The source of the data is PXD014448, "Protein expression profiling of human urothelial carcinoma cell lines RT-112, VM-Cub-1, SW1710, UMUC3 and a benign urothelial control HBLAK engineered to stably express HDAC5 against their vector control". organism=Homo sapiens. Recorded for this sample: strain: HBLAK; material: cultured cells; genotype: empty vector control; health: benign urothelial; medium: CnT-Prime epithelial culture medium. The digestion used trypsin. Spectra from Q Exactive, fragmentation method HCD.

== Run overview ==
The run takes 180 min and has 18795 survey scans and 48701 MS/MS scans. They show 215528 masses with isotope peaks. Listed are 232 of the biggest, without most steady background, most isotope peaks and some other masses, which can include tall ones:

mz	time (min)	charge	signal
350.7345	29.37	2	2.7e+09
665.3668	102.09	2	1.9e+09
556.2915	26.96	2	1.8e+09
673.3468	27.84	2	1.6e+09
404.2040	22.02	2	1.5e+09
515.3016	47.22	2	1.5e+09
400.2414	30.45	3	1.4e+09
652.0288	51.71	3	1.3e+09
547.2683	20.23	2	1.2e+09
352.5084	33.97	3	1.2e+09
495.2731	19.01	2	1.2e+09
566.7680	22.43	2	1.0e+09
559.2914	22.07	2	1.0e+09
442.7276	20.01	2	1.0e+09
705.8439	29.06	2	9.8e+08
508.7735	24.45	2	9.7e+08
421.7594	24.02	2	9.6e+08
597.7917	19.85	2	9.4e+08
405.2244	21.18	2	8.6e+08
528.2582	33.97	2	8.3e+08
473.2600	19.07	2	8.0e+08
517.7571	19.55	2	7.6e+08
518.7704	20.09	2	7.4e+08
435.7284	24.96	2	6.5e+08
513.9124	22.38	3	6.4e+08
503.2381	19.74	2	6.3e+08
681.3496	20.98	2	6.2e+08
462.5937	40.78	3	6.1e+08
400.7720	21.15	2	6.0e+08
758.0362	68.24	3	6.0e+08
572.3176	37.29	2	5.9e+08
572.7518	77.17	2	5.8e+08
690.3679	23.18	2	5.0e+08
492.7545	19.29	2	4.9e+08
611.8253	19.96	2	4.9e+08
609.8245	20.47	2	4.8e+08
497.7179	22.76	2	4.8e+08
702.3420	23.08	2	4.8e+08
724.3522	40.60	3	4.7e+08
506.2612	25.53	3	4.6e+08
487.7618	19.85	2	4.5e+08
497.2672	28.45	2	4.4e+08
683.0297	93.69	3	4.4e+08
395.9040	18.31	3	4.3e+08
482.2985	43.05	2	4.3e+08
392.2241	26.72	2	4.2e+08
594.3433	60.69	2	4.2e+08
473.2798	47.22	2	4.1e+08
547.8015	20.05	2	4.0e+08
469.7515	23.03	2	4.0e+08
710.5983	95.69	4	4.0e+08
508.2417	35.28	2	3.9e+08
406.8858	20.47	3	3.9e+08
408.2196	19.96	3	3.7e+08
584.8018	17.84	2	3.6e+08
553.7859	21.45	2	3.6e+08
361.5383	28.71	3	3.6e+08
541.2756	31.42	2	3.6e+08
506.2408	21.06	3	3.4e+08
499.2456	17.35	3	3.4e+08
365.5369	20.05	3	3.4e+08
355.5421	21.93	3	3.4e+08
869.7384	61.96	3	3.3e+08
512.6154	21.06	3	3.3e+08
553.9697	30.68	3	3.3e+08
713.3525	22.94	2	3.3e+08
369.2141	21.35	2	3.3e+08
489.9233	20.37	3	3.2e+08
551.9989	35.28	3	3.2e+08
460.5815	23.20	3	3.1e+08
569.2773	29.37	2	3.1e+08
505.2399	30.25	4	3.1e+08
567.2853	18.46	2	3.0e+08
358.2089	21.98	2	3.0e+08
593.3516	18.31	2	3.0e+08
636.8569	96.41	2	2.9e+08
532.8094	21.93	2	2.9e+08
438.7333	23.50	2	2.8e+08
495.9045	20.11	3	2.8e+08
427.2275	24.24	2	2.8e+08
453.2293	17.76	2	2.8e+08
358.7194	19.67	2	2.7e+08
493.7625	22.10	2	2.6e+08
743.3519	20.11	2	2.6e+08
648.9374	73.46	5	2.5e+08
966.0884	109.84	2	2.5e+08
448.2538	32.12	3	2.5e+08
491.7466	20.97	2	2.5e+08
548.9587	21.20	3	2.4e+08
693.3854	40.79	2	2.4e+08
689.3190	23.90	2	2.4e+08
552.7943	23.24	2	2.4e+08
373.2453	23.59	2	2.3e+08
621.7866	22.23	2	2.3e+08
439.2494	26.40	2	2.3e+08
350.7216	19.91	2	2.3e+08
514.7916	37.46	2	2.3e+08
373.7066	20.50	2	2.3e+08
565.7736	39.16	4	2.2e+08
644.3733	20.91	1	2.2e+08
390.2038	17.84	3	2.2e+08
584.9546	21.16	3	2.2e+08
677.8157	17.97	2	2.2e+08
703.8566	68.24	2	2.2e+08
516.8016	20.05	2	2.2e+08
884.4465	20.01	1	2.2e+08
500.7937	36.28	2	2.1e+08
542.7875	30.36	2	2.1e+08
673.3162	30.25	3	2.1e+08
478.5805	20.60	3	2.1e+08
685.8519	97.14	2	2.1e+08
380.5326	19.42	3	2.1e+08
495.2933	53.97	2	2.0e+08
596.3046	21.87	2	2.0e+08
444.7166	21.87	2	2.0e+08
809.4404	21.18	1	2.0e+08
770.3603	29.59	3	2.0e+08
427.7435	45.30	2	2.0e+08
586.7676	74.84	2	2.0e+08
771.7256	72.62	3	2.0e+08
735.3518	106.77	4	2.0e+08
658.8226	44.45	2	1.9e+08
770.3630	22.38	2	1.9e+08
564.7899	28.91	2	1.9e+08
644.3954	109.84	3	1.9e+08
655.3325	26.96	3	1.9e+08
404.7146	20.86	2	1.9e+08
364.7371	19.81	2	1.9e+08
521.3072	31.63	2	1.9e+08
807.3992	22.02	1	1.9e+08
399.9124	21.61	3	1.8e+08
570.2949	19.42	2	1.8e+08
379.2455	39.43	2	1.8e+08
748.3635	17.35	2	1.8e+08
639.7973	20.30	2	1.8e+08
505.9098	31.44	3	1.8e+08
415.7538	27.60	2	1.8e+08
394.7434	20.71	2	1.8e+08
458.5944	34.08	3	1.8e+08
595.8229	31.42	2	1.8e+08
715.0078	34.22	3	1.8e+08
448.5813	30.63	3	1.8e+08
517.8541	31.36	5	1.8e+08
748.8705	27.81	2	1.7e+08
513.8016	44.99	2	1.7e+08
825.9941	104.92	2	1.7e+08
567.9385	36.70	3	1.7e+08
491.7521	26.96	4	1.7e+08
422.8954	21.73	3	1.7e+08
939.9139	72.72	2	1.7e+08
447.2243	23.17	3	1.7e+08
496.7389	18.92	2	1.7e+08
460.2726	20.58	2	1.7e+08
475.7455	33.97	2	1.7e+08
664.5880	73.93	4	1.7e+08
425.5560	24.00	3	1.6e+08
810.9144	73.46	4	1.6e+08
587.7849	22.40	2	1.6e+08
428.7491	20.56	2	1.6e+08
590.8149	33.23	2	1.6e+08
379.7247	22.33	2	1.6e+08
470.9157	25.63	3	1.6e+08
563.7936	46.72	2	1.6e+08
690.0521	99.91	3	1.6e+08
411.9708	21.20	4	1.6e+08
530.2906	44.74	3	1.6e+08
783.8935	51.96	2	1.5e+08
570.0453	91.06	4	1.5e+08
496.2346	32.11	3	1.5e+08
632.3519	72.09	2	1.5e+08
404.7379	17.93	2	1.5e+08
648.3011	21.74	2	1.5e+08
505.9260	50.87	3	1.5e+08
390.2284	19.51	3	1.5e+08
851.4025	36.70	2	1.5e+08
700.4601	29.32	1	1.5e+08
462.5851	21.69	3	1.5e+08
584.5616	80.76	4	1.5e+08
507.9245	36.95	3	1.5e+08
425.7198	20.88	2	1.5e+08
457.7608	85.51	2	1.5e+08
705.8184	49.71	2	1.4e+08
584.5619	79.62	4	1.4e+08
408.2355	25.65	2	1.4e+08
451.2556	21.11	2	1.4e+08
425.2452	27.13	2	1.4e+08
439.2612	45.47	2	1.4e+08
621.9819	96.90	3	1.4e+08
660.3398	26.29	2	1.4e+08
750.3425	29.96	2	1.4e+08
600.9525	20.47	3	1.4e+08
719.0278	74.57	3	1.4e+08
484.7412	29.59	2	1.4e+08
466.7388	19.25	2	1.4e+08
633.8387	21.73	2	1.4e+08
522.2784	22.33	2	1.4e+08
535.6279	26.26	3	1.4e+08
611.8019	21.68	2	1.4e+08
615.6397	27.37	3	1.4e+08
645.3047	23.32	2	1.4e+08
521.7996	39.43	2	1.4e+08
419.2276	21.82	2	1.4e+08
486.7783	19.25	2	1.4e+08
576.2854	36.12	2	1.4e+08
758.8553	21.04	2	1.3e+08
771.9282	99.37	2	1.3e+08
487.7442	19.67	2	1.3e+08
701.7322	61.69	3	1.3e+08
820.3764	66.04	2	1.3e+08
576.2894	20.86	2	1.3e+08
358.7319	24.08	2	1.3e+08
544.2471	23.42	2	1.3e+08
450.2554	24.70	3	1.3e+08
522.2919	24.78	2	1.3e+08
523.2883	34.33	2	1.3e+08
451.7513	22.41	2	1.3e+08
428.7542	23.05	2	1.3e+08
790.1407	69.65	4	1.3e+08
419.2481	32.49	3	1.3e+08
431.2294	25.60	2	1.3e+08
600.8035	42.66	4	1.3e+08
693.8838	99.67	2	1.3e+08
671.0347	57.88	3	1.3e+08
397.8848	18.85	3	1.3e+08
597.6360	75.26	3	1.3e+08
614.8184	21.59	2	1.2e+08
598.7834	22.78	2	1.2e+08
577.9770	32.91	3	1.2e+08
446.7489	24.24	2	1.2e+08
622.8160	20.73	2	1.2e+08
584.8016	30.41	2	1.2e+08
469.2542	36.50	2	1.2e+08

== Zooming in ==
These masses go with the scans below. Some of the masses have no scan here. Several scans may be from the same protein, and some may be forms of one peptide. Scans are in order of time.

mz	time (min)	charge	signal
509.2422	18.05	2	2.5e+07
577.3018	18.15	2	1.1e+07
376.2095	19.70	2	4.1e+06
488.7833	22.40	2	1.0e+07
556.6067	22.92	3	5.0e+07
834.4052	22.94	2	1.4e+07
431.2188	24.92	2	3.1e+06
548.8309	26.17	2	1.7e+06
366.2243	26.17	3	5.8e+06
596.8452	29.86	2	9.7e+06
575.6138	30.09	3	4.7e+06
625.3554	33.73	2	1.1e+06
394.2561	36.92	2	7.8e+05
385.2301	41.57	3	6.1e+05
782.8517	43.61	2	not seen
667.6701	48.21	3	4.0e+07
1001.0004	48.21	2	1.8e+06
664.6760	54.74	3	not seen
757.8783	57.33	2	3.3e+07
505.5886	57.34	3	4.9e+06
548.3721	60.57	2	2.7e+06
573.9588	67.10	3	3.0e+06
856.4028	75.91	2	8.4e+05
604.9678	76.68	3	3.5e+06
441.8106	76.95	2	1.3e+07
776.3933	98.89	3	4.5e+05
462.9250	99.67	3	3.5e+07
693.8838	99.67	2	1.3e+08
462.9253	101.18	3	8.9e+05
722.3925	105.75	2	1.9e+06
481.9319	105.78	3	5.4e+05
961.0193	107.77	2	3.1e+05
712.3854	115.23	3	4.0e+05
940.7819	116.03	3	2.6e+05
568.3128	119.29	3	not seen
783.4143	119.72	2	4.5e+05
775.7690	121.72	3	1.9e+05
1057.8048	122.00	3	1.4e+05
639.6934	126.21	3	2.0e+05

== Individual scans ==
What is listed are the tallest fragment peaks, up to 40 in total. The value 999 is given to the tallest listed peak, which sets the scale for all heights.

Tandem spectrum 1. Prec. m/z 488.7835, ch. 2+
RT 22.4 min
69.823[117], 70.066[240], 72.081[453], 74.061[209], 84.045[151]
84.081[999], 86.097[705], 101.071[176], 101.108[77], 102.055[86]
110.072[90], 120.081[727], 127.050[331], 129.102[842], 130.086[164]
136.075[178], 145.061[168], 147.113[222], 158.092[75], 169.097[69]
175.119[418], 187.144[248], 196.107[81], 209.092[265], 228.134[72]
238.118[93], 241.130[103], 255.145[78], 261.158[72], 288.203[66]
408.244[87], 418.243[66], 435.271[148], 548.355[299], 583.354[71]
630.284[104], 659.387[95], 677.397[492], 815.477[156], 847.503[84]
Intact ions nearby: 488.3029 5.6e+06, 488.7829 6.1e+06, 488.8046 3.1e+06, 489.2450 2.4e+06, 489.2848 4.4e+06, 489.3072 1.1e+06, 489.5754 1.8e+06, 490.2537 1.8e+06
Best candidate: [Carbamidomethyl]-NKEIFLR
Estimated probability: 0.65
Other contenders: NK[Carbamidomethyl]EIFLR, probability 0.05; none of these, probability 0.30
Source protein: Heat shock protein HSP 90-beta (HSP90AB1, P08238) (or a close relative), if the peptide is right
Fragment ions for the leading candidate: 84.05 is immonium E-H2O, 84.08 is immonium K-NH3, 86.10 is immonium L/I, 101.11 is immonium K, 102.06 is immonium E, 120.08 is immonium F, 158.09 is y1-NH3, 175.12 is y1, 288.20 is y2, 418.24 is y3-NH3, 435.27 is y3, 548.36 is y4, 659.39 is y5-H2O, 677.40 is y5

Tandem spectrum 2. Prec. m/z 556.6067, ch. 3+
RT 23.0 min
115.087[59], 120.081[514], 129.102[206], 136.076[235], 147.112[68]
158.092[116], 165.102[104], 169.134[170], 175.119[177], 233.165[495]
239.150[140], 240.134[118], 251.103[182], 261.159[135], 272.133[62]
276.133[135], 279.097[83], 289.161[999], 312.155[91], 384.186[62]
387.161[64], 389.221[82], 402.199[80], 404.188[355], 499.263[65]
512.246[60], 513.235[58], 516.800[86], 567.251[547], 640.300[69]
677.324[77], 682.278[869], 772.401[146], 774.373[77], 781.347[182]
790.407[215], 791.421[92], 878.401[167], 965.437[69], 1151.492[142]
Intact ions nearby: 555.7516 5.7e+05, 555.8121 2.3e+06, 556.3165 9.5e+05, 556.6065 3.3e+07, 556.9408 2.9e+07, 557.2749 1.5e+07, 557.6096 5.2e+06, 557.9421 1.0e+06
Best candidate: IFQKGESPVDYDGGR
Estimated probability: 0.99
Source protein: Protein disulfide-isomerase A6 (PDIA6, Q15084)
Fragment ions: 120.08 is immonium F, 136.08 is immonium Y, 158.09 is y1-NH3, 175.12 is y1, 233.17 is a2, 251.10 is DY-CO internal, 261.16 is b2, 272.13 is y3-NH3, 276.13 is FQ internal, 279.10 is DY internal, 289.16 is y3, 312.16 is PVD internal, 387.16 is y4-NH3, 389.22 is b3, 402.20 is KGES internal, 404.19 is y4, 567.25 is y5, 640.30 is y12(2+), 682.28 is y6, 772.40 is b7-H2O, 781.35 is y7, 790.41 is b7, 878.40 is y8, 965.44 is y9, 1151.49 is y11

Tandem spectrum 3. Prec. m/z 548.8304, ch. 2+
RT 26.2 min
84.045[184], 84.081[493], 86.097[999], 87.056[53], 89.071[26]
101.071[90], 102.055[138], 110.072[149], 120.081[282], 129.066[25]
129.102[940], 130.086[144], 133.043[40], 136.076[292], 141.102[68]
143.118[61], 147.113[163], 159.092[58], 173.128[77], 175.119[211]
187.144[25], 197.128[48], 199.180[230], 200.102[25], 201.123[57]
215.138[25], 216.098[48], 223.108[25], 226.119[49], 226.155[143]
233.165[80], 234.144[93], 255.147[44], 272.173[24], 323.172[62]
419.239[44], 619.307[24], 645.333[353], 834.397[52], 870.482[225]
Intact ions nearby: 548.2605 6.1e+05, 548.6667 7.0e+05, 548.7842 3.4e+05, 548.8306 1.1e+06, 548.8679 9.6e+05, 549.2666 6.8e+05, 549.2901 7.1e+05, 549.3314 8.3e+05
Best candidate: IIPKPEFPR
Estimated probability: 0.95
Source protein: Large ribosomal subunit protein uL24m (MRPL24, Q96A35)
Fragment ions: 84.05 is immonium E-H2O, 84.08 is immonium K-NH3, 86.10 is immonium L/I, 102.06 is immonium E, 120.08 is immonium F, 175.12 is y1, 199.18 is a2, 226.16 is PK internal, 255.15 is y2-NH3, 272.17 is y2, 323.17 is y5(2+), 419.24 is y3, 645.33 is y5, 870.48 is y7

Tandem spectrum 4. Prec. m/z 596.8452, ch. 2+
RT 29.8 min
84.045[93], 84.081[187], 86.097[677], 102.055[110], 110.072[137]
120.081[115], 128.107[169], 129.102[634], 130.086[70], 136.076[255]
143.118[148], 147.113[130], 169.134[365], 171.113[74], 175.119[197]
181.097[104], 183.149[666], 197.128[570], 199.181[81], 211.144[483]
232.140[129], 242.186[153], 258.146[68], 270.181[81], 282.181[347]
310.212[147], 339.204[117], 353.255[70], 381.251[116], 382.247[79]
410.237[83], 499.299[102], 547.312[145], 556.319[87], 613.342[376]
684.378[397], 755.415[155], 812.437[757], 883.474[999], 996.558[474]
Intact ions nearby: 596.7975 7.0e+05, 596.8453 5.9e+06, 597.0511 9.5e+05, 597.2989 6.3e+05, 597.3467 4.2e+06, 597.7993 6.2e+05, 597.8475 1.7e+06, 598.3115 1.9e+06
Best candidate: VPLAGAAGGPGIGR
Estimated probability: 0.99
Source protein: Small nuclear ribonucleoprotein-associated proteins B and B' (SNRPB, P14678)
Fragment ions: 86.10 is immonium L/I, 143.12 is GI-CO internal, 169.13 is a2, 171.11 is GI internal, 175.12 is y1, 183.15 is PL-CO internal, 197.13 is b2, 211.14 is PL internal, 232.14 is y2, 282.18 is PLA internal, 310.21 is b3, 339.20 is PLAG internal, 353.26 is a4, 381.25 is b4, 410.24 is PLAGA internal, 499.30 is y5, 547.31 is y13(2+), 556.32 is y6, 613.34 is y7, 684.38 is y8, 755.42 is y9, 812.44 is y10, 883.47 is y11, 996.56 is y12

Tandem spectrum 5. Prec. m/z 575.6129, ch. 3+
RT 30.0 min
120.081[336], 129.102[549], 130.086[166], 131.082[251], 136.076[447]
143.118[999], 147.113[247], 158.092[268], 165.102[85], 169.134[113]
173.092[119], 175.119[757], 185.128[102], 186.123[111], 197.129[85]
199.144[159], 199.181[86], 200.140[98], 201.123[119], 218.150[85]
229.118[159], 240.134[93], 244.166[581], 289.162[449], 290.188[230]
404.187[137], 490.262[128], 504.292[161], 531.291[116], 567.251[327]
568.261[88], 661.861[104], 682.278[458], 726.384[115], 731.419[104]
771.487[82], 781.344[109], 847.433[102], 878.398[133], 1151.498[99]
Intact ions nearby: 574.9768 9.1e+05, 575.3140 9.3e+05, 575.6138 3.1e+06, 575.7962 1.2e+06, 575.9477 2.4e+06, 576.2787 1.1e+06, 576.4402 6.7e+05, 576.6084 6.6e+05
Compared with scan 2, this peptide measures about 57.02 Da heavier. Recurring here: scan 2's y1, y3, y4, y5, y6, y7, y8 and y11. Moved by the same mass: scan 2's b7 to 847.43.
Best candidate: [Carbamidomethyl]-IFQKGESPVDYDGGR
Estimated probability: 0.70
Other contenders: none of these, probability 0.30
Source protein: Protein disulfide-isomerase A6 (PDIA6, Q15084), if the peptide is right
Fragment ions: 120.08 is immonium F, 136.08 is immonium Y, 143.12 is a1, 158.09 is y1-NH3, 169.13 is PV-CO internal, 175.12 is y1, 186.12 is KG internal, 197.13 is PV internal, 289.16 is y3, 290.19 is a2, 404.19 is y4, 567.25 is y5, 682.28 is y6, 781.34 is y7, 847.43 is b7, 878.40 is y8, 1151.50 is y11

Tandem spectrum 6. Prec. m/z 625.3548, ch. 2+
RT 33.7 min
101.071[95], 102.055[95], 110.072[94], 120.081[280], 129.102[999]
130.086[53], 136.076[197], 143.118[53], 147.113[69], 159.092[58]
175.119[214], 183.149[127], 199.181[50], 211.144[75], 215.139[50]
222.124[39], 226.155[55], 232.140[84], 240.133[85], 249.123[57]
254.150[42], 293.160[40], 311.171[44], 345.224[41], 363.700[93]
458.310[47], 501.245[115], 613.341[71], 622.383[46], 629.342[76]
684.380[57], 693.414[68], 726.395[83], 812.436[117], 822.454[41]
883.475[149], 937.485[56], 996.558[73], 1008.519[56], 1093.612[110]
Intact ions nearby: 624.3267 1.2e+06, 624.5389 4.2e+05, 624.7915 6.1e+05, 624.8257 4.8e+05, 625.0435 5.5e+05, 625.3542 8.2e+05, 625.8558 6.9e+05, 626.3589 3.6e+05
Relative to scan 4, this peptide measures about 57.02 Da heavier. Shared peaks include scan 4's y1, y2, y7, y8, y10, y11 and y12. Moved by the same mass: scan 4's b2 to 254.15.
Best candidate: [Carbamidomethyl]-VPLAGAAGGPGIGR
Estimated probability: 0.85
Other contenders: none of these, probability 0.15
Source protein: Small nuclear ribonucleoprotein-associated proteins B and B' (SNRPB, P14678)
Fragment ions: 129.10 is a1, 175.12 is y1, 183.15 is PL-CO internal, 211.14 is PL internal, 226.16 is a2, 232.14 is y2, 254.15 is b2, 345.22 is y3, 613.34 is y7, 684.38 is y8, 812.44 is y10, 883.48 is y11, 996.56 is y12, 1093.61 is y13

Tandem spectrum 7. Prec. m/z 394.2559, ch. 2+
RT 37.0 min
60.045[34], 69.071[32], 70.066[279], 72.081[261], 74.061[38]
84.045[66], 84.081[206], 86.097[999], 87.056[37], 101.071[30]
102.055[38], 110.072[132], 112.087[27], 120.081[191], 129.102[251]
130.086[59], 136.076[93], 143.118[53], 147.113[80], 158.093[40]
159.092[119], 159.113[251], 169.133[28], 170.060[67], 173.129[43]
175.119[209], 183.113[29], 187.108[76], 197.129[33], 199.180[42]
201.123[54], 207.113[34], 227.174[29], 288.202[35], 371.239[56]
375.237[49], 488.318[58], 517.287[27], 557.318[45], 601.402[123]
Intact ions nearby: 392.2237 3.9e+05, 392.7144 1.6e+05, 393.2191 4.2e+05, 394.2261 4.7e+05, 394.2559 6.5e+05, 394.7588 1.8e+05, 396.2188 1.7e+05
Best candidate: SVLLSLR
Estimated probability: 0.90
Other contenders: SVILSLR, probability 0.10
Source protein: Wolframin (WFS1, O76024) (or a close relative)
Fragment ions for the leading candidate: 60.05 is a1, 72.08 is immonium V, 86.10 is immonium L/I, 112.09 is immonium R-NH3, 158.09 is y1-NH3, 159.11 is a2, 173.13 is LS-CO internal, 175.12 is y1, 183.11 is LS-H2O internal, 187.11 is b2, 199.18 is LL-CO internal, 201.12 is LS internal, 227.17 is LL internal, 288.20 is y2, 375.24 is y3, 488.32 is y4, 601.40 is y5

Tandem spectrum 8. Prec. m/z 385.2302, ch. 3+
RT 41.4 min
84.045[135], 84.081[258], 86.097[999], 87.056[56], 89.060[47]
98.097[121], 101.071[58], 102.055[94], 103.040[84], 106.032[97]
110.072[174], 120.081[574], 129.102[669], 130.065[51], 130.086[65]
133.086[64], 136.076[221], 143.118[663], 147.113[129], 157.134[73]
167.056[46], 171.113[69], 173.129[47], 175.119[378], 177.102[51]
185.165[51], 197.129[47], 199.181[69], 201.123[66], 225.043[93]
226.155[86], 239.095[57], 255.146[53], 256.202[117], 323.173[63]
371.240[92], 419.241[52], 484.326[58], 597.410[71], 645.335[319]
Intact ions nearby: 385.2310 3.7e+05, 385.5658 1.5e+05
Compared with scan 3, this peptide measures about 57.02 Da heavier. Shared peaks include scan 3's y1, y3, y5 and y5(2+).
Best candidate: [Carbamidomethyl]-IIPKPEFPR
Estimated probability: 0.75
Other contenders: IIPK[Carbamidomethyl]PEFPR, probability 0.10; none of these, probability 0.15
Source protein: Large ribosomal subunit protein uL24m (MRPL24, Q96A35), if the peptide is right
Fragment ions for the leading candidate: 84.05 is immonium E-H2O, 84.08 is immonium K-NH3, 86.10 is immonium L/I, 102.06 is immonium E, 120.08 is immonium F, 143.12 is a1, 171.11 is b1, 175.12 is y1, 226.16 is PK internal, 255.15 is y2-NH3, 256.20 is a2, 323.17 is y5(2+), 419.24 is y3, 645.34 is y5

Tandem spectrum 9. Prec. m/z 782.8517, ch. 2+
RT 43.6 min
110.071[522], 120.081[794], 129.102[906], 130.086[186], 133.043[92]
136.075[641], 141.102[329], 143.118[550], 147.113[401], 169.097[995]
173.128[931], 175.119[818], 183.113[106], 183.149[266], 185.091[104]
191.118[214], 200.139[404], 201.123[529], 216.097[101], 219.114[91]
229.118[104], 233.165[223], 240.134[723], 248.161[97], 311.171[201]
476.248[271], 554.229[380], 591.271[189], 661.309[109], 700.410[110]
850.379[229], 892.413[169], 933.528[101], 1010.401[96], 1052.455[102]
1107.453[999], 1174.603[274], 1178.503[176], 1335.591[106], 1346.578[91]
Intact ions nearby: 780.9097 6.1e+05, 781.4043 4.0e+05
Best candidate: AFPAAPC[Carbamidomethyl]C[Carbamidomethyl]VDVSDR
Estimated probability: 0.99
Source protein: Germinal-center associated nuclear protein (MCM3AP, O60318)
Fragment ions: 120.08 is immonium F, 133.04 is immonium C(cam), 175.12 is y1, 191.12 is a2, 219.11 is b2, 240.13 is PAA internal, 476.25 is y4, 554.23 is y9(2+), 591.27 is y5, 850.38 is y7, 1010.40 is y8, 1107.45 is y9, 1178.50 is y10, 1346.58 is y12

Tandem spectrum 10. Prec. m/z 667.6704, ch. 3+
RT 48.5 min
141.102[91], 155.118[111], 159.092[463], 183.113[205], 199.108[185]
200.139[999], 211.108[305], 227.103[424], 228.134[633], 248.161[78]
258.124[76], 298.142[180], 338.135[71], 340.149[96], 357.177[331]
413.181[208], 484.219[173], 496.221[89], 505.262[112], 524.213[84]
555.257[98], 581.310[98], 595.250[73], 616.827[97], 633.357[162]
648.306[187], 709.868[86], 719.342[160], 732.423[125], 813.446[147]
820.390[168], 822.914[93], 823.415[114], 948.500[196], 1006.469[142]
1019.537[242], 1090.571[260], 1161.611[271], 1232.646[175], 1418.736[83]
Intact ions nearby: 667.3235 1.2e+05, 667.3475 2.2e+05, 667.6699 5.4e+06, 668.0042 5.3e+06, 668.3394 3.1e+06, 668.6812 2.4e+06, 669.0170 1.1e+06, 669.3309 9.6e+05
Best candidate: NLEPEWAAAASEVKEQTK
Estimated probability: 0.99
Source protein: Protein disulfide-isomerase A6 (PDIA6, Q15084)
Fragment ions: 159.09 is immonium W, 199.11 is EP-CO internal, 200.14 is a2, 211.11 is b2-NH3, 227.10 is EP internal, 228.13 is b2, 248.16 is y2, 258.12 is WA internal, 340.15 is b3-NH3, 357.18 is b3, 413.18 is PEW internal, 484.22 is PEWA internal, 505.26 is y4, 555.26 is PEWAA internal, 581.31 is y11(2+), 616.83 is y12(2+), 633.36 is y5, 709.87 is y13(2+), 732.42 is y6, 822.91 is y15(2+), 823.42 is y15(2+) 13C, 948.50 is y8, 1019.54 is y9, 1090.57 is y10, 1161.61 is y11, 1232.65 is y12, 1418.74 is y13

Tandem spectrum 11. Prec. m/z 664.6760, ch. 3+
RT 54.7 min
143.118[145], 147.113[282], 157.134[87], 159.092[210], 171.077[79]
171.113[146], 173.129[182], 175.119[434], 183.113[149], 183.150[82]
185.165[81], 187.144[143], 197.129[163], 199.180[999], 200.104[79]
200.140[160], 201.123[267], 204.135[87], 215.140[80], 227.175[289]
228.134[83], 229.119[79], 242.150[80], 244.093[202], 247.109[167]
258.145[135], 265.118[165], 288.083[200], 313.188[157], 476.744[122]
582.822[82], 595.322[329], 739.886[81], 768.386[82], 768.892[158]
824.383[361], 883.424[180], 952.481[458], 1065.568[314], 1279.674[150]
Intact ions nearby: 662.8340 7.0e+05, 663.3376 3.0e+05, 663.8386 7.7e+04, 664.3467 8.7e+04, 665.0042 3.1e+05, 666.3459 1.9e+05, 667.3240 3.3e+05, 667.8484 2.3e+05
Best candidate: LLDDGAGADVIKNDGIYSR
Estimated probability: 0.99
Source protein: Calcium-activated chloride channel regulator 2 (CLCA2, Q9UQC9)
Fragment ions: 143.12 is GI-CO internal, 171.11 is GI internal, 175.12 is y1, 199.18 is a2, 200.10 is AGA internal, 201.12 is LD-CO internal, 227.18 is b2, 229.12 is LD internal, 244.09 is DGA internal, 288.08 is DDG internal, 476.74 is y8(2+), 582.82 is y10(2+), 595.32 is y5, 739.89 is y14(2+), 768.39 is y15(2+), 824.38 is y7, 883.42 is y17(2+), 952.48 is y8, 1065.57 is y9, 1279.67 is y11

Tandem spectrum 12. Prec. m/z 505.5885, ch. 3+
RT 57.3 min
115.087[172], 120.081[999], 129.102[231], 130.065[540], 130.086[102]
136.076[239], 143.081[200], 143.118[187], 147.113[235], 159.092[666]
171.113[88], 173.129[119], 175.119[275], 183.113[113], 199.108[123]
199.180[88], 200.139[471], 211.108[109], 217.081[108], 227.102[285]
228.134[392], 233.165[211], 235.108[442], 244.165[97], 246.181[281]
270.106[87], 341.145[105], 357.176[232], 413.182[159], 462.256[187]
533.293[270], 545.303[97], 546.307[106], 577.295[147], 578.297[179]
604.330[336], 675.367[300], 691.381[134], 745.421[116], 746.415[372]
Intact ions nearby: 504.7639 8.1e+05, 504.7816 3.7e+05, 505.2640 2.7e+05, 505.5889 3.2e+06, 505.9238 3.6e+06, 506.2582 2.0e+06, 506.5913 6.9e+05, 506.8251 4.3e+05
Relative to scan 10, this peptide measures about 486.25 Da lighter. Recurring here: scan 10's b2 and b3. Shifted by that mass: scan 10's y5 to 147.11 (y1 here), y6 to 246.18 (y2 here), y8 to 462.26 (y4 here), y9 to 533.29 (y5 here), y10 to 604.33 (y6 here).
Best candidate: NLEPEWAAAASEVK
Estimated probability: 0.99
Source protein: Protein disulfide-isomerase A6 (PDIA6, Q15084)
Fragment ions: 115.09 is AA-CO internal, 129.10 is y1-H2O, 130.09 is y1-NH3, 143.08 is AA internal, 147.11 is y1, 159.09 is immonium W, 199.11 is EP-CO internal, 200.14 is a2, 211.11 is b2-NH3, 217.08 is SE internal, 227.10 is EP internal, 228.13 is b2, 246.18 is y2, 357.18 is b3, 413.18 is PEW internal, 462.26 is y4, 533.29 is y5, 604.33 is y6, 675.37 is y7

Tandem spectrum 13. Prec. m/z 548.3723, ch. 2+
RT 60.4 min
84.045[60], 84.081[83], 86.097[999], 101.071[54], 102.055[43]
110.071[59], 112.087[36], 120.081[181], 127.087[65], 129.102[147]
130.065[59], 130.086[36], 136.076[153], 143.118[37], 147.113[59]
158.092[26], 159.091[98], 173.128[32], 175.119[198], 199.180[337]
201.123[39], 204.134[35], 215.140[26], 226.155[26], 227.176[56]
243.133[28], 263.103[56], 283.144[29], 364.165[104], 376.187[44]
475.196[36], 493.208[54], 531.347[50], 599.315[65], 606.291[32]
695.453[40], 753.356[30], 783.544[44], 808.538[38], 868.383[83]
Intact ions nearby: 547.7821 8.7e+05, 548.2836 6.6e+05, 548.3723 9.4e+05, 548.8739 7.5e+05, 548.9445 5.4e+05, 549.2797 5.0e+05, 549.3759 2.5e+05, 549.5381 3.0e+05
Best candidate: [Carbamidomethyl]-RVLGLVLLR
Estimated probability: 0.55
Other contenders: none of these, probability 0.45
Source protein: Small nuclear ribonucleoprotein-associated proteins B and B' (SNRPB, P14678) (or a close relative), if the peptide is right
Fragment ions: 86.10 is immonium L/I, 112.09 is immonium R-NH3, 158.09 is y1-NH3, 175.12 is y1, 695.45 is b6, 783.54 is y7, 808.54 is b7

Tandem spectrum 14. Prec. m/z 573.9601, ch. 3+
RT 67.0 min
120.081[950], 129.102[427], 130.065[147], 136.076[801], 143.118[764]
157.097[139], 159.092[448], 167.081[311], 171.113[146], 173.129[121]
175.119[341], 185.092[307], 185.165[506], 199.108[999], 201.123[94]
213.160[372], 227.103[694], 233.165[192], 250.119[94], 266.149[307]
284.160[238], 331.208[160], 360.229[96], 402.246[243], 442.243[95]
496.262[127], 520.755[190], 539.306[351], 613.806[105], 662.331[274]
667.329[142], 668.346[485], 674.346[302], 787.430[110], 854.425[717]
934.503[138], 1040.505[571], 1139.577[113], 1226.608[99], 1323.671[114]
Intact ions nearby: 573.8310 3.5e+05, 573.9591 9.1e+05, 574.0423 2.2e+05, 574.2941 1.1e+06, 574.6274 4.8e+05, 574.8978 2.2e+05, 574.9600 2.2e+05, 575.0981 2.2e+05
Best candidate: GLPEPSVWWEHAGVR
Estimated probability: 0.99
Source protein: Inactive tyrosine-protein kinase 7 (PTK7, Q13308)
Fragment ions: 143.12 is a2, 159.09 is immonium W, 171.11 is b2, 175.12 is y1, 266.15 is PSV-H2O internal, 284.16 is PSV internal, 331.21 is y3, 402.25 is y4, 520.76 is y8(2+), 539.31 is y5, 613.81 is y10(2+), 662.33 is y11(2+), 668.35 is y6, 854.43 is y7, 1040.51 is y8, 1139.58 is y9, 1226.61 is y10, 1323.67 is y11

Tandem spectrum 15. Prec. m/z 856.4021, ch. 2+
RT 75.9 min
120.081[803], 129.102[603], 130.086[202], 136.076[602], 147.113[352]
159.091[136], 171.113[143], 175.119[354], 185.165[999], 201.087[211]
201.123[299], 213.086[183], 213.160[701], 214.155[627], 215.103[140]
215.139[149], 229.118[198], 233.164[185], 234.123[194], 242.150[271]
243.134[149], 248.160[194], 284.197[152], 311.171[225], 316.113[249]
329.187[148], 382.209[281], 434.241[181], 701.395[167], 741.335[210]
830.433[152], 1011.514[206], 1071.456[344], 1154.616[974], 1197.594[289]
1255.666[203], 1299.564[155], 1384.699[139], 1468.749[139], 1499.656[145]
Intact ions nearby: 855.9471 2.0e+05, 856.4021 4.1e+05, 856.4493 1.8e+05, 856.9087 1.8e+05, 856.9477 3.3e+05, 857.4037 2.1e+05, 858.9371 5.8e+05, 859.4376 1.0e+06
Best candidate: LVAEDLSQDC[Carbamidomethyl]FWTK
Estimated probability: 0.99
Source protein: Protein diaphanous homolog 1 (DIAPH1, O60610)
Fragment ions: 120.08 is immonium F, 129.10 is y1-H2O, 130.09 is y1-NH3, 147.11 is y1, 159.09 is immonium W, 185.17 is a2, 213.16 is b2, 248.16 is y2, 284.20 is b3, 316.11 is AED internal, 434.24 is y3, 741.34 is y5, 1071.46 is y8, 1299.56 is y10, 1499.66 is y12

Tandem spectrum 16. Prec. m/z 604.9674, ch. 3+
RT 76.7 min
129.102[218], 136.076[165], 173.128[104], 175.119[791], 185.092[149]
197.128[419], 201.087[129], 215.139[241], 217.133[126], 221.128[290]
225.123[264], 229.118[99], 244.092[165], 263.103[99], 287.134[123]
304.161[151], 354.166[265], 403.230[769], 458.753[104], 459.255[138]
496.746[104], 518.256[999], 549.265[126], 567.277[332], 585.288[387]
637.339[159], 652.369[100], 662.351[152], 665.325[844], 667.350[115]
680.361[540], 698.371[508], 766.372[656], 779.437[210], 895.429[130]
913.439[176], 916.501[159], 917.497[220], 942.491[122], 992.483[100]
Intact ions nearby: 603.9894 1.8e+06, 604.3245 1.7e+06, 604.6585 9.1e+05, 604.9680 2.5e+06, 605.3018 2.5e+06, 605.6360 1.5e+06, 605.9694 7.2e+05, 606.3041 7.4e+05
Best candidate: unknown

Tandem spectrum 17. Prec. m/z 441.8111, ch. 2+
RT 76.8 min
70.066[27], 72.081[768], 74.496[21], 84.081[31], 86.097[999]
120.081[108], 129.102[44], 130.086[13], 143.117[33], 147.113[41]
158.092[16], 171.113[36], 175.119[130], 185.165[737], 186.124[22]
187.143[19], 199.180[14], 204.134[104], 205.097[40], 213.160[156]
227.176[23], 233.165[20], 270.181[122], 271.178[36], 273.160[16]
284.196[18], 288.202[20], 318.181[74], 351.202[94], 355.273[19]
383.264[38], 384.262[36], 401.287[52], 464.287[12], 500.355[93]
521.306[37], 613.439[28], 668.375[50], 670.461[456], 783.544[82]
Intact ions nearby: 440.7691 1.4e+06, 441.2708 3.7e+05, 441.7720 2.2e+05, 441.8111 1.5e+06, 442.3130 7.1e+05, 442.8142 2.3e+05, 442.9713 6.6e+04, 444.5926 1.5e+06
Best candidate: VLGLVLLR
Estimated probability: 0.99
Source protein: Small nuclear ribonucleoprotein-associated proteins B and B' (SNRPB, P14678) (or a close relative)
Fragment ions: 72.08 is immonium V, 86.10 is immonium L/I, 143.12 is LG-CO internal, 158.09 is y1-NH3, 171.11 is LG internal, 175.12 is y1, 185.17 is a2, 199.18 is LL-CO internal, 213.16 is b2, 227.18 is LL internal, 270.18 is b3, 271.18 is y2-NH3, 284.20 is LGL internal, 288.20 is y2, 355.27 is a4, 383.26 is b4, 384.26 is y3-NH3, 401.29 is y3, 500.36 is y4, 613.44 is y5, 670.46 is y6, 783.54 is y7

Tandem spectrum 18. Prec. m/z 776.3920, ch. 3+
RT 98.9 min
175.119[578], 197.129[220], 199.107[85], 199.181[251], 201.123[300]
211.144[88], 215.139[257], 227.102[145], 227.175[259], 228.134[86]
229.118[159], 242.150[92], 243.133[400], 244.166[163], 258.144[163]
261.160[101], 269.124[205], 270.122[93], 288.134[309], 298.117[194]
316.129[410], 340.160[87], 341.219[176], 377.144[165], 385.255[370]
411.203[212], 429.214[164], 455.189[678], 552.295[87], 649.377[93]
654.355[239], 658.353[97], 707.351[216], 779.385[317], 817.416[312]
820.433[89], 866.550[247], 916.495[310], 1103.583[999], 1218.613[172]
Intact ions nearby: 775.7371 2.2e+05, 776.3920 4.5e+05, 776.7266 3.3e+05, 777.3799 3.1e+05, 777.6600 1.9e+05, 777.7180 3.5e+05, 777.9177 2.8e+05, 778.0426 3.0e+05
Best candidate: EWLIEVPGNADPLEDQFAKR
Estimated probability: 0.90
Source protein: Ribosome biogenesis regulatory protein homolog (RRS1, Q15050)
Fragment ions: 175.12 is y1, 261.16 is y4(2+), 269.12 is PGN internal, 288.13 is a2, 298.12 is b2-H2O, 316.13 is b2, 340.16 is PGNA internal, 411.20 is b3-H2O, 429.21 is b3, 455.19 is PGNAD internal, 552.30 is y9(2+), 649.38 is y5, 779.39 is y14(2+), 1103.58 is y9, 1218.61 is y10

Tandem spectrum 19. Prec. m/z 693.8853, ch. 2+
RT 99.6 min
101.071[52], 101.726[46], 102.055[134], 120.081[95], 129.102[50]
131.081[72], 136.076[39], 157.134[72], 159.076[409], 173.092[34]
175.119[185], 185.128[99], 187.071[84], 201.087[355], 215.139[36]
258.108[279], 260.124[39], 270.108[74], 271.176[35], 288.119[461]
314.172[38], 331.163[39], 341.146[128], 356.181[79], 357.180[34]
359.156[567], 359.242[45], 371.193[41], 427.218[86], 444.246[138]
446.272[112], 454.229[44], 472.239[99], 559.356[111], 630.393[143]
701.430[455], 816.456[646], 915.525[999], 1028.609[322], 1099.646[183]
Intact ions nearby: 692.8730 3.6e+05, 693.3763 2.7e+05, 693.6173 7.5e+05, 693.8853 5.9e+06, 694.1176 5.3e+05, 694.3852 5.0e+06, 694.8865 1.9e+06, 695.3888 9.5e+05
Best candidate: TGEAIVDAALSALR
Estimated probability: 0.99
Source protein: Protein disulfide-isomerase A6 (PDIA6, Q15084)
Fragment ions: 102.06 is immonium E, 131.08 is a2, 157.13 is AI-CO internal, 159.08 is b2, 173.09 is EA-CO internal, 175.12 is y1, 185.13 is AI internal, 187.07 is GE internal, 201.09 is EA internal, 258.11 is GEA internal, 260.12 is a3, 270.11 is b3-H2O, 271.18 is y2-NH3, 288.12 is b3, 314.17 is EAI internal, 331.16 is a4, 341.15 is b4-H2O, 359.16 is b4, 359.24 is y3, 371.19 is GEAI internal, 444.25 is a5, 446.27 is y4, 454.23 is b5-H2O, 472.24 is b5, 559.36 is y5, 630.39 is y6, 701.43 is y7, 816.46 is y8, 915.53 is y9, 1028.61 is y10, 1099.65 is y11

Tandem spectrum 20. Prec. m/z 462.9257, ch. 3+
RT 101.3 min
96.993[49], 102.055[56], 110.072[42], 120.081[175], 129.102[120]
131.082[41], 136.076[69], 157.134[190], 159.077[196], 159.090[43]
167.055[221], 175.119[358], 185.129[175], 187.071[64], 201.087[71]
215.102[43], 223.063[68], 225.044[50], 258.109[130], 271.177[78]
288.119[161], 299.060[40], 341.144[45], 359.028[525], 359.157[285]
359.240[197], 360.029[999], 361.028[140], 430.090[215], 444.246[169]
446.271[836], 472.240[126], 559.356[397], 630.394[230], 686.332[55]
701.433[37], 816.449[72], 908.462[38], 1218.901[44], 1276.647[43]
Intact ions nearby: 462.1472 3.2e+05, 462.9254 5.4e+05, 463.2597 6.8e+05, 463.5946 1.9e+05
The same neutral mass as scan 19, in a different charge state, but 2 min later. Recurring here: that scan's b4, b5, y1, y3, y4, y5, y6 and y7.
Best candidate: TGEAIVDAALSALR
Estimated probability: 0.99
Source protein: Protein disulfide-isomerase A6 (PDIA6, Q15084)
Fragment ions: 102.06 is immonium E, 131.08 is a2, 157.13 is AI-CO internal, 159.08 is b2, 175.12 is y1, 185.13 is AI internal, 187.07 is GE internal, 201.09 is EA internal, 215.10 is VD internal, 258.11 is GEA internal, 271.18 is y2-NH3, 288.12 is b3, 341.14 is b4-H2O, 359.16 is b4, 359.24 is y3, 444.25 is a5, 446.27 is y4, 472.24 is b5, 559.36 is y5, 630.39 is y6, 686.33 is b7, 701.43 is y7

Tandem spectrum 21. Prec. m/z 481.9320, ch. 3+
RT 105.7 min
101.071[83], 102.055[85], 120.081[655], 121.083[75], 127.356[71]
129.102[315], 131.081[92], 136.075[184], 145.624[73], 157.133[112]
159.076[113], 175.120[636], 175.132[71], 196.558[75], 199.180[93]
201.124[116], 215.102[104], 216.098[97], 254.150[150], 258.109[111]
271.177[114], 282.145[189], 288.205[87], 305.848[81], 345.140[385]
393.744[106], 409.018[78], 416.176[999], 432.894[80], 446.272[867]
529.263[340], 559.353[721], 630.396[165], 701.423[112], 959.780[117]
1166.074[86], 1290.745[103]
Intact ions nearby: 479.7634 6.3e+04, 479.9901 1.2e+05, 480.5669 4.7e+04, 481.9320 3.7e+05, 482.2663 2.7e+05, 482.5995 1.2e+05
Compared with scan 19, this peptide measures about 57.02 Da heavier. Shared peaks include that scan's y1, y4, y5, y6 and y7. Moved by the same mass: that scan's b2 to 216.10, b3 to 345.14, b4 to 416.18, b5 to 529.26.
Best candidate: [Carbamidomethyl]-TGEAIVDAALSALR
Estimated probability: 0.90
Source protein: Protein disulfide-isomerase A6 (PDIA6, Q15084)
Fragment ions: 102.06 is immonium E, 131.08 is a1, 159.08 is b1, 175.12 is y1, 201.12 is LS internal, 215.10 is VD internal, 216.10 is b2, 258.11 is GEA internal, 271.18 is y2-NH3, 288.21 is y2, 345.14 is b3, 416.18 is b4, 446.27 is y4, 529.26 is b5, 559.35 is y5, 630.40 is y6, 701.42 is y7

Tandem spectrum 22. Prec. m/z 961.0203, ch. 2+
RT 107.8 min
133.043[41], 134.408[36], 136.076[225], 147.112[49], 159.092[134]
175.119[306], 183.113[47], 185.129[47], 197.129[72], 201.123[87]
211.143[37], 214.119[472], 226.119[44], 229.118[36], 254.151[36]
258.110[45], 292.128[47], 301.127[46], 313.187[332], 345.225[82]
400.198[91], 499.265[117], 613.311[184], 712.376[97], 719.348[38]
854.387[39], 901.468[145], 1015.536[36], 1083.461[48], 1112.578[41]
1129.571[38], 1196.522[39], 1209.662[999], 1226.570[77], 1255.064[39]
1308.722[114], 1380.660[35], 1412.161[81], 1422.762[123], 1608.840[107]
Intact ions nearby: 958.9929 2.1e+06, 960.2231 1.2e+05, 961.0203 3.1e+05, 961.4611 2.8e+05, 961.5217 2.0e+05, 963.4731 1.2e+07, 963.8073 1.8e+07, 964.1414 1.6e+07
Best candidate: [Carbamidomethyl]-VGVWNVPYISQAYVIR
Estimated probability: 0.40
Other contenders: none of these, probability 0.60
Source protein: Multifunctional procollagen lysine hydroxylase and glycosyltransferase LH3 (PLOD3, O60568), if the peptide is right
Fragment ions: 136.08 is immonium Y, 159.09 is immonium W, 175.12 is y1, 183.11 is IS-H2O internal, 197.13 is VP internal, 201.12 is IS internal, 214.12 is b2, 301.13 is WN internal, 313.19 is b3, 400.20 is VWN internal, 499.27 is b4, 613.31 is b5, 712.38 is b6, 1209.66 is y10, 1308.72 is y11, 1422.76 is y12, 1608.84 is y13

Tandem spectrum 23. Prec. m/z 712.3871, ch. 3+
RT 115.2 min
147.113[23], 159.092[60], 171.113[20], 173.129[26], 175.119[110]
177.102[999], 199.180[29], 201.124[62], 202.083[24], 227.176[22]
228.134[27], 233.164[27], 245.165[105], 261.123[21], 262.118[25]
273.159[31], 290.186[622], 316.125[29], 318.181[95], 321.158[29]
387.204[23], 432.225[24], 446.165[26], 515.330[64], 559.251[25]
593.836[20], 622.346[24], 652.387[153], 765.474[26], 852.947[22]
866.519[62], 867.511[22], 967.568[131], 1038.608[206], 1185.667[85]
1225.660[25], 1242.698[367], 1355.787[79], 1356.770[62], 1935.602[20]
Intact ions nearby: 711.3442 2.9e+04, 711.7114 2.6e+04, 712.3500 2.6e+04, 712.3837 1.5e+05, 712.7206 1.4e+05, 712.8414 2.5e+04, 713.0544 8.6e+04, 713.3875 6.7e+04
Best candidate: [Carbamidomethyl]-FLNSGGFIGFATTIHQIVR
Estimated probability: 0.70
Other contenders: none of these, probability 0.30
Source protein: Multifunctional procollagen lysine hydroxylase and glycosyltransferase LH3 (PLOD3, O60568), if the peptide is right
Fragment ions: 171.11 is IG internal, 175.12 is y1, 177.10 is a1, 202.08 is NS internal, 228.13 is LN internal, 262.12 is GGF internal, 290.19 is a2, 316.13 is NSGG internal, 318.18 is b2, 432.23 is b3, 515.33 is y4, 559.25 is b5-NH3, 652.39 is y5, 765.47 is y6, 866.52 is y7, 967.57 is y8, 1038.61 is y9, 1185.67 is y10, 1225.66 is y11-NH3, 1242.70 is y11, 1355.79 is y12

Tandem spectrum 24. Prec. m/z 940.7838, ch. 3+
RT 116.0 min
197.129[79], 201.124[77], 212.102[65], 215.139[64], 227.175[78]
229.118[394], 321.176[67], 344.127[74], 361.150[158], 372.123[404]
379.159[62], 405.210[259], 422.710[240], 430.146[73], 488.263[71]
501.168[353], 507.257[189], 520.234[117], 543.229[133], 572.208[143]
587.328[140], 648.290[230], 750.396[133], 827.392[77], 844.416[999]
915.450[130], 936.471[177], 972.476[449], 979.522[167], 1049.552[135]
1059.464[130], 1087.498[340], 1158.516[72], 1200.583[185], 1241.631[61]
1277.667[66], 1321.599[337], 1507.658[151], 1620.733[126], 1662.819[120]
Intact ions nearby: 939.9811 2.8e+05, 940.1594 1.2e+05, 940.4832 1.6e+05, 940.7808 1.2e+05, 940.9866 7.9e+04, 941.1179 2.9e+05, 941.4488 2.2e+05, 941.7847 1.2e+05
Best candidate: C[Pyro-carbamidomethyl]EVEAPGPVHVYWLLDGAPVQDTER
Estimated probability: 0.70
Other contenders: none of these, probability 0.30
Source protein: Inactive tyrosine-protein kinase 7 (PTK7, Q13308), if the peptide is right
Fragment ions: 197.13 is PV internal, 201.12 is EV-CO internal, 227.18 is LL internal, 229.12 is EV internal, 344.13 is a3, 372.12 is b3, 405.21 is y3, 422.71 is y7(2+), 488.26 is PGPVH internal, 501.17 is b4, 520.23 is y4, 572.21 is b5, 587.33 is PGPVHV internal, 648.29 is y5, 827.39 is y7-NH3, 844.42 is y7, 915.45 is y8, 972.48 is y9, 1059.46 is b10, 1087.50 is y10, 1158.52 is b11, 1200.58 is y11, 1321.60 is b12, 1507.66 is b13, 1620.73 is b14, 1662.82 is y14

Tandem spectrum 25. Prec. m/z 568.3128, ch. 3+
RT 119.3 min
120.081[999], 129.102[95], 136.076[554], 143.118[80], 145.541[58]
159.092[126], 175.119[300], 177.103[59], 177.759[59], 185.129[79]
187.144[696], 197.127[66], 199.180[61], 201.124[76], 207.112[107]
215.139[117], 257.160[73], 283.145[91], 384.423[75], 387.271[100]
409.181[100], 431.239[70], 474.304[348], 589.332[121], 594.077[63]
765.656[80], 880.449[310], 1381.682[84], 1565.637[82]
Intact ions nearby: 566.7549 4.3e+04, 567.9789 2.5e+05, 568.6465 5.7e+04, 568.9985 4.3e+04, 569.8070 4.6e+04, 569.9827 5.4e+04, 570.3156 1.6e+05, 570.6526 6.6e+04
Best candidate: TIALFYLGSFDSIVR as its M+1 isotope
Estimated probability: 0.90
Source protein: 3-ketodihydrosphingosine reductase (KDSR, Q06136)
Fragment ions: 120.08 is immonium F, 136.08 is immonium Y, 175.12 is y1, 185.13 is IA internal, 187.14 is a2, 197.13 is b2-H2O, 201.12 is SI internal, 215.14 is b2, 257.16 is y2-NH3, 387.27 is y3, 474.30 is y4, 589.33 is y5, 880.45 is y8

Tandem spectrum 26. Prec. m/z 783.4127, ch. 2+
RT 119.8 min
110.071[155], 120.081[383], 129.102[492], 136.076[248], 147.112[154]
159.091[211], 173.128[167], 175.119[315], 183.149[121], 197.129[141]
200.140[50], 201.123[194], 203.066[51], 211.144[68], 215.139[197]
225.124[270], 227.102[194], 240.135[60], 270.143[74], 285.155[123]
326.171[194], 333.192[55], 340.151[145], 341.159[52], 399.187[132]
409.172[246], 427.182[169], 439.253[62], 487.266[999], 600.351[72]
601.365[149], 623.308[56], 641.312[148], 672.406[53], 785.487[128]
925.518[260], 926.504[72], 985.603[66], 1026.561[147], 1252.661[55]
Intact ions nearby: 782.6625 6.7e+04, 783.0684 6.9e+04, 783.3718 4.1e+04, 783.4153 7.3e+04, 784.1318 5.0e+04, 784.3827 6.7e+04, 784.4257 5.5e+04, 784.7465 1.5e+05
Best candidate: ELD[Dehydrated]SITPEVLPGWK
Estimated probability: 0.40
Other contenders: E[Dehydrated]LDSITPEVLPGWK, probability 0.30; ELDS[Dehydrated]ITPEVLPGWK, probability 0.20
Source protein: MICOS complex subunit MIC60 (IMMT, Q16891)
Fragment ions for the leading candidate: 129.10 is y1-H2O, 147.11 is y1, 159.09 is immonium W, 173.13 is SI-CO internal, 183.15 is LP-CO internal, 201.12 is SI internal, 211.14 is LP internal, 215.14 is a2, 225.12 is b2-H2O, 227.10 is PE internal, 326.17 is PEV internal, 333.19 is y2, 340.15 is b3, 341.16 is PGW internal, 399.19 is a4, 409.17 is b4-H2O, 427.18 is b4, 439.25 is PEVL internal, 487.27 is y4, 600.35 is y5, 623.31 is b6-H2O, 641.31 is b6, 925.52 is y8, 1026.56 is y9

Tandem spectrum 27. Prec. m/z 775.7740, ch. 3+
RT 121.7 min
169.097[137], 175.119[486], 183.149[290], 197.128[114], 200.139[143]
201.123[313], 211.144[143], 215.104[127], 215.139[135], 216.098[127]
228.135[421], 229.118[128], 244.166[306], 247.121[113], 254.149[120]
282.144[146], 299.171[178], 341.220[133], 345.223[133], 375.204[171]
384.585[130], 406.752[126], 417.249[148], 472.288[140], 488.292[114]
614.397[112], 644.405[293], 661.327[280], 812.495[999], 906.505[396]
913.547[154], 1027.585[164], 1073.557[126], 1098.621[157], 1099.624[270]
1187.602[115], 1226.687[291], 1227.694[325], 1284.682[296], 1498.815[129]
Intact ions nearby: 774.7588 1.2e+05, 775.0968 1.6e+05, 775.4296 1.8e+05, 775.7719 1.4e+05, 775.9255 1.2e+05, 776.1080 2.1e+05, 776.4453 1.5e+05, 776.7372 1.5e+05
Best candidate: VDQGLFVQLVQANTPASLVGLR
Estimated probability: 0.90
Source protein: Syntenin-2 (SDCBP2, Q9H190)
Fragment ions: 169.10 is PA internal, 175.12 is y1, 200.14 is VQ-CO internal, 201.12 is SL internal, 215.10 is b2, 216.10 is NT internal, 228.14 is VQ internal, 299.17 is QGL internal, 341.22 is VQL internal, 345.22 is y3, 375.20 is FVQ internal, 406.75 is y8(2+), 417.25 is GLFV internal, 644.41 is y6, 812.50 is y8, 913.55 is y9, 1027.59 is y10, 1098.62 is y11, 1099.62 is b10, 1226.69 is y12, 1227.69 is y12 13C

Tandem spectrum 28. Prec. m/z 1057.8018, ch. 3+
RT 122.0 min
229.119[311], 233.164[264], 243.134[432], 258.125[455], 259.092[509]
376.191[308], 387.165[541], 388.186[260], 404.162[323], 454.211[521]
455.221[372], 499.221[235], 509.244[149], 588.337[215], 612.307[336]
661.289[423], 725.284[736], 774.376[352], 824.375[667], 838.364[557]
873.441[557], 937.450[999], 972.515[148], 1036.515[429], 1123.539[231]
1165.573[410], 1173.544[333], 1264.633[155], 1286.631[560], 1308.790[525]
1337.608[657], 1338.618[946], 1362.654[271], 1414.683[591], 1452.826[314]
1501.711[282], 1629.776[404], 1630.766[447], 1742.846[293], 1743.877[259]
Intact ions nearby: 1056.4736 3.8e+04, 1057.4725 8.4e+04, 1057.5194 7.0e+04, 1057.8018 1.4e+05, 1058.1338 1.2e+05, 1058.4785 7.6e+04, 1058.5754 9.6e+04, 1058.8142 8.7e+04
Best candidate: SVTGGAWYSDQ[Deamidated]DFESEFVEVLNQQC[Carbamidomethyl]FK
Estimated probability: 0.35
Other contenders: SVTGGAWYSDQDFESEFVEVLNQQC[Carbamidomethyl]FK as its M+1 isotope, probability 0.25; none of these, probability 0.40
Source protein: DNA-directed RNA polymerase III subunit RPC6 (POLR3F, Q9H1D9), if the peptide is right
Fragment ions for the leading candidate: 454.21 is y3, 455.22 is b6-H2O, 824.38 is y6, 937.45 is y7, 1036.52 is y8, 1165.57 is y9, 1264.63 is y10

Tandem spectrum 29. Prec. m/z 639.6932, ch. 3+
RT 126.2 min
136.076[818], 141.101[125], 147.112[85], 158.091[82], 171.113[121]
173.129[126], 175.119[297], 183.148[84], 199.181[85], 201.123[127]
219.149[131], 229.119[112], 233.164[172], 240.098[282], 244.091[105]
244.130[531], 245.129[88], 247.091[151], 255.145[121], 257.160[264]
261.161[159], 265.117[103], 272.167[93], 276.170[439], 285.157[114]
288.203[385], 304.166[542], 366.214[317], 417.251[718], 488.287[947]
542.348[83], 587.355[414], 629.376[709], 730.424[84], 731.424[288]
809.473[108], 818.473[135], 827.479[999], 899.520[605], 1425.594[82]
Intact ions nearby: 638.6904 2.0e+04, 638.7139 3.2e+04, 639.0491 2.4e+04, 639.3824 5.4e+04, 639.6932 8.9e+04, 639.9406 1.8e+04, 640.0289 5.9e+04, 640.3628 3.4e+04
Best candidate: [Carbamidomethyl]-VFLAVFVEQPTPFLPR
Estimated probability: 0.75
Other contenders: none of these, probability 0.25
Source protein: Multifunctional procollagen lysine hydroxylase and glycosyltransferase LH3 (PLOD3, O60568), if the peptide is right
Fragment ions: 158.09 is y1-NH3, 171.11 is AV internal, 175.12 is y1, 201.12 is VE-CO internal, 229.12 is VE internal, 233.16 is FL-CO internal, 245.13 is PF internal, 255.15 is y2-NH3, 261.16 is FL internal, 276.17 is a2, 304.17 is b2, 417.25 is b3, 488.29 is b4, 587.36 is b5, 629.38 is y5, 730.42 is y6, 809.47 is y7-H2O, 827.48 is y7

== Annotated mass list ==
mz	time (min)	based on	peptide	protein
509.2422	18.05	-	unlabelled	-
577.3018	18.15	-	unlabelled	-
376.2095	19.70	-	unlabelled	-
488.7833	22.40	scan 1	[Carbamidomethyl]-NKEIFLR (uncertain)	HSP90AB1 (or a close relative), if the peptide is right
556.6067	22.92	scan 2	IFQKGESPVDYDGGR	PDIA6
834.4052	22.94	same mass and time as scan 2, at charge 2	IFQKGESPVDYDGGR	PDIA6
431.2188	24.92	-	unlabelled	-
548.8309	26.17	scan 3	IIPKPEFPR	MRPL24
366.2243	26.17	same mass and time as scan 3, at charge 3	IIPKPEFPR	MRPL24
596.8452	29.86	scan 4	VPLAGAAGGPGIGR	SNRPB
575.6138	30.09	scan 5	[Carbamidomethyl]-IFQKGESPVDYDGGR (uncertain)	PDIA6, if the peptide is right
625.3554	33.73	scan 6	[Carbamidomethyl]-VPLAGAAGGPGIGR	SNRPB
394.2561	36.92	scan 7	SVLLSLR	WFS1 (or a close relative)
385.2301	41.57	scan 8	[Carbamidomethyl]-IIPKPEFPR (uncertain)	MRPL24, if the peptide is right
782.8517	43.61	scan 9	AFPAAPC[Carbamidomethyl]C[Carbamidomethyl]VDVSDR	MCM3AP
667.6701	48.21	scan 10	NLEPEWAAAASEVKEQTK	PDIA6
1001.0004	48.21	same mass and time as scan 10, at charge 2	NLEPEWAAAASEVKEQTK	PDIA6
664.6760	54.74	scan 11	LLDDGAGADVIKNDGIYSR	CLCA2
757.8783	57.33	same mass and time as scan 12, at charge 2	NLEPEWAAAASEVK	PDIA6
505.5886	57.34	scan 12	NLEPEWAAAASEVK	PDIA6
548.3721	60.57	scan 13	[Carbamidomethyl]-RVLGLVLLR (uncertain)	SNRPB (or a close relative), if the peptide is right
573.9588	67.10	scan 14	GLPEPSVWWEHAGVR	PTK7
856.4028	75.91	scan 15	LVAEDLSQDC[Carbamidomethyl]FWTK	DIAPH1
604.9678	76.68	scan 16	unlabelled	-
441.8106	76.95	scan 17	VLGLVLLR	SNRPB (or a close relative)
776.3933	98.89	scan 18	EWLIEVPGNADPLEDQFAKR	RRS1
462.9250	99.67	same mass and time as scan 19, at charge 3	TGEAIVDAALSALR	PDIA6
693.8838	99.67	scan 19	TGEAIVDAALSALR	PDIA6
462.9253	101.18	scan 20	TGEAIVDAALSALR	PDIA6
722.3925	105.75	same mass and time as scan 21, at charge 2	[Carbamidomethyl]-TGEAIVDAALSALR	PDIA6
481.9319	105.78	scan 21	[Carbamidomethyl]-TGEAIVDAALSALR	PDIA6
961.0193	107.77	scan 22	[Carbamidomethyl]-VGVWNVPYISQAYVIR (only a guess)	PLOD3, if the peptide is right
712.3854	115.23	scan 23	[Carbamidomethyl]-FLNSGGFIGFATTIHQIVR (uncertain)	PLOD3, if the peptide is right
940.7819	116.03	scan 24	C[Pyro-carbamidomethyl]EVEAPGPVHVYWLLDGAPVQDTER (uncertain)	PTK7, if the peptide is right
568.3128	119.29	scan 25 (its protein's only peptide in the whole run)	TIALFYLGSFDSIVR as its M+1 isotope	KDSR (rests on one peptide)
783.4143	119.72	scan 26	ELD[Dehydrated]SITPEVLPGWK (site uncertain)	IMMT
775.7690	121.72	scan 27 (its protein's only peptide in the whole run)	VDQGLFVQLVQANTPASLVGLR	SDCBP2 (rests on one peptide)
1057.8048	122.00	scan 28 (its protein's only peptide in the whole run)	SVTGGAWYSDQ[Deamidated]DFESEFVEVLNQQC[Carbamidomethyl]FK (only a guess)	POLR3F, if the peptide is right (rests on one peptide)
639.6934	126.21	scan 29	[Carbamidomethyl]-VFLAVFVEQPTPFLPR (uncertain)	PLOD3, if the peptide is right

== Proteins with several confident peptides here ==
- Scans 2, 10, 12, 19, 20 and 21: 4 peptides of Protein disulfide-isomerase A6 (PDIA6, Q15084). These scans cover residues 119-132, 195-212 and 242-256 of its 440 residues. Scan 5 may belong here too.
- Scans 4, 6 and 17: 2 peptides of Small nuclear ribonucleoprotein-associated proteins B and B' (SNRPB, P14678). These scans cover residues 66-73 and 95-108 of its 240 residues. 1 of the peptides could also come from a close relative. Scan 13 may belong here too.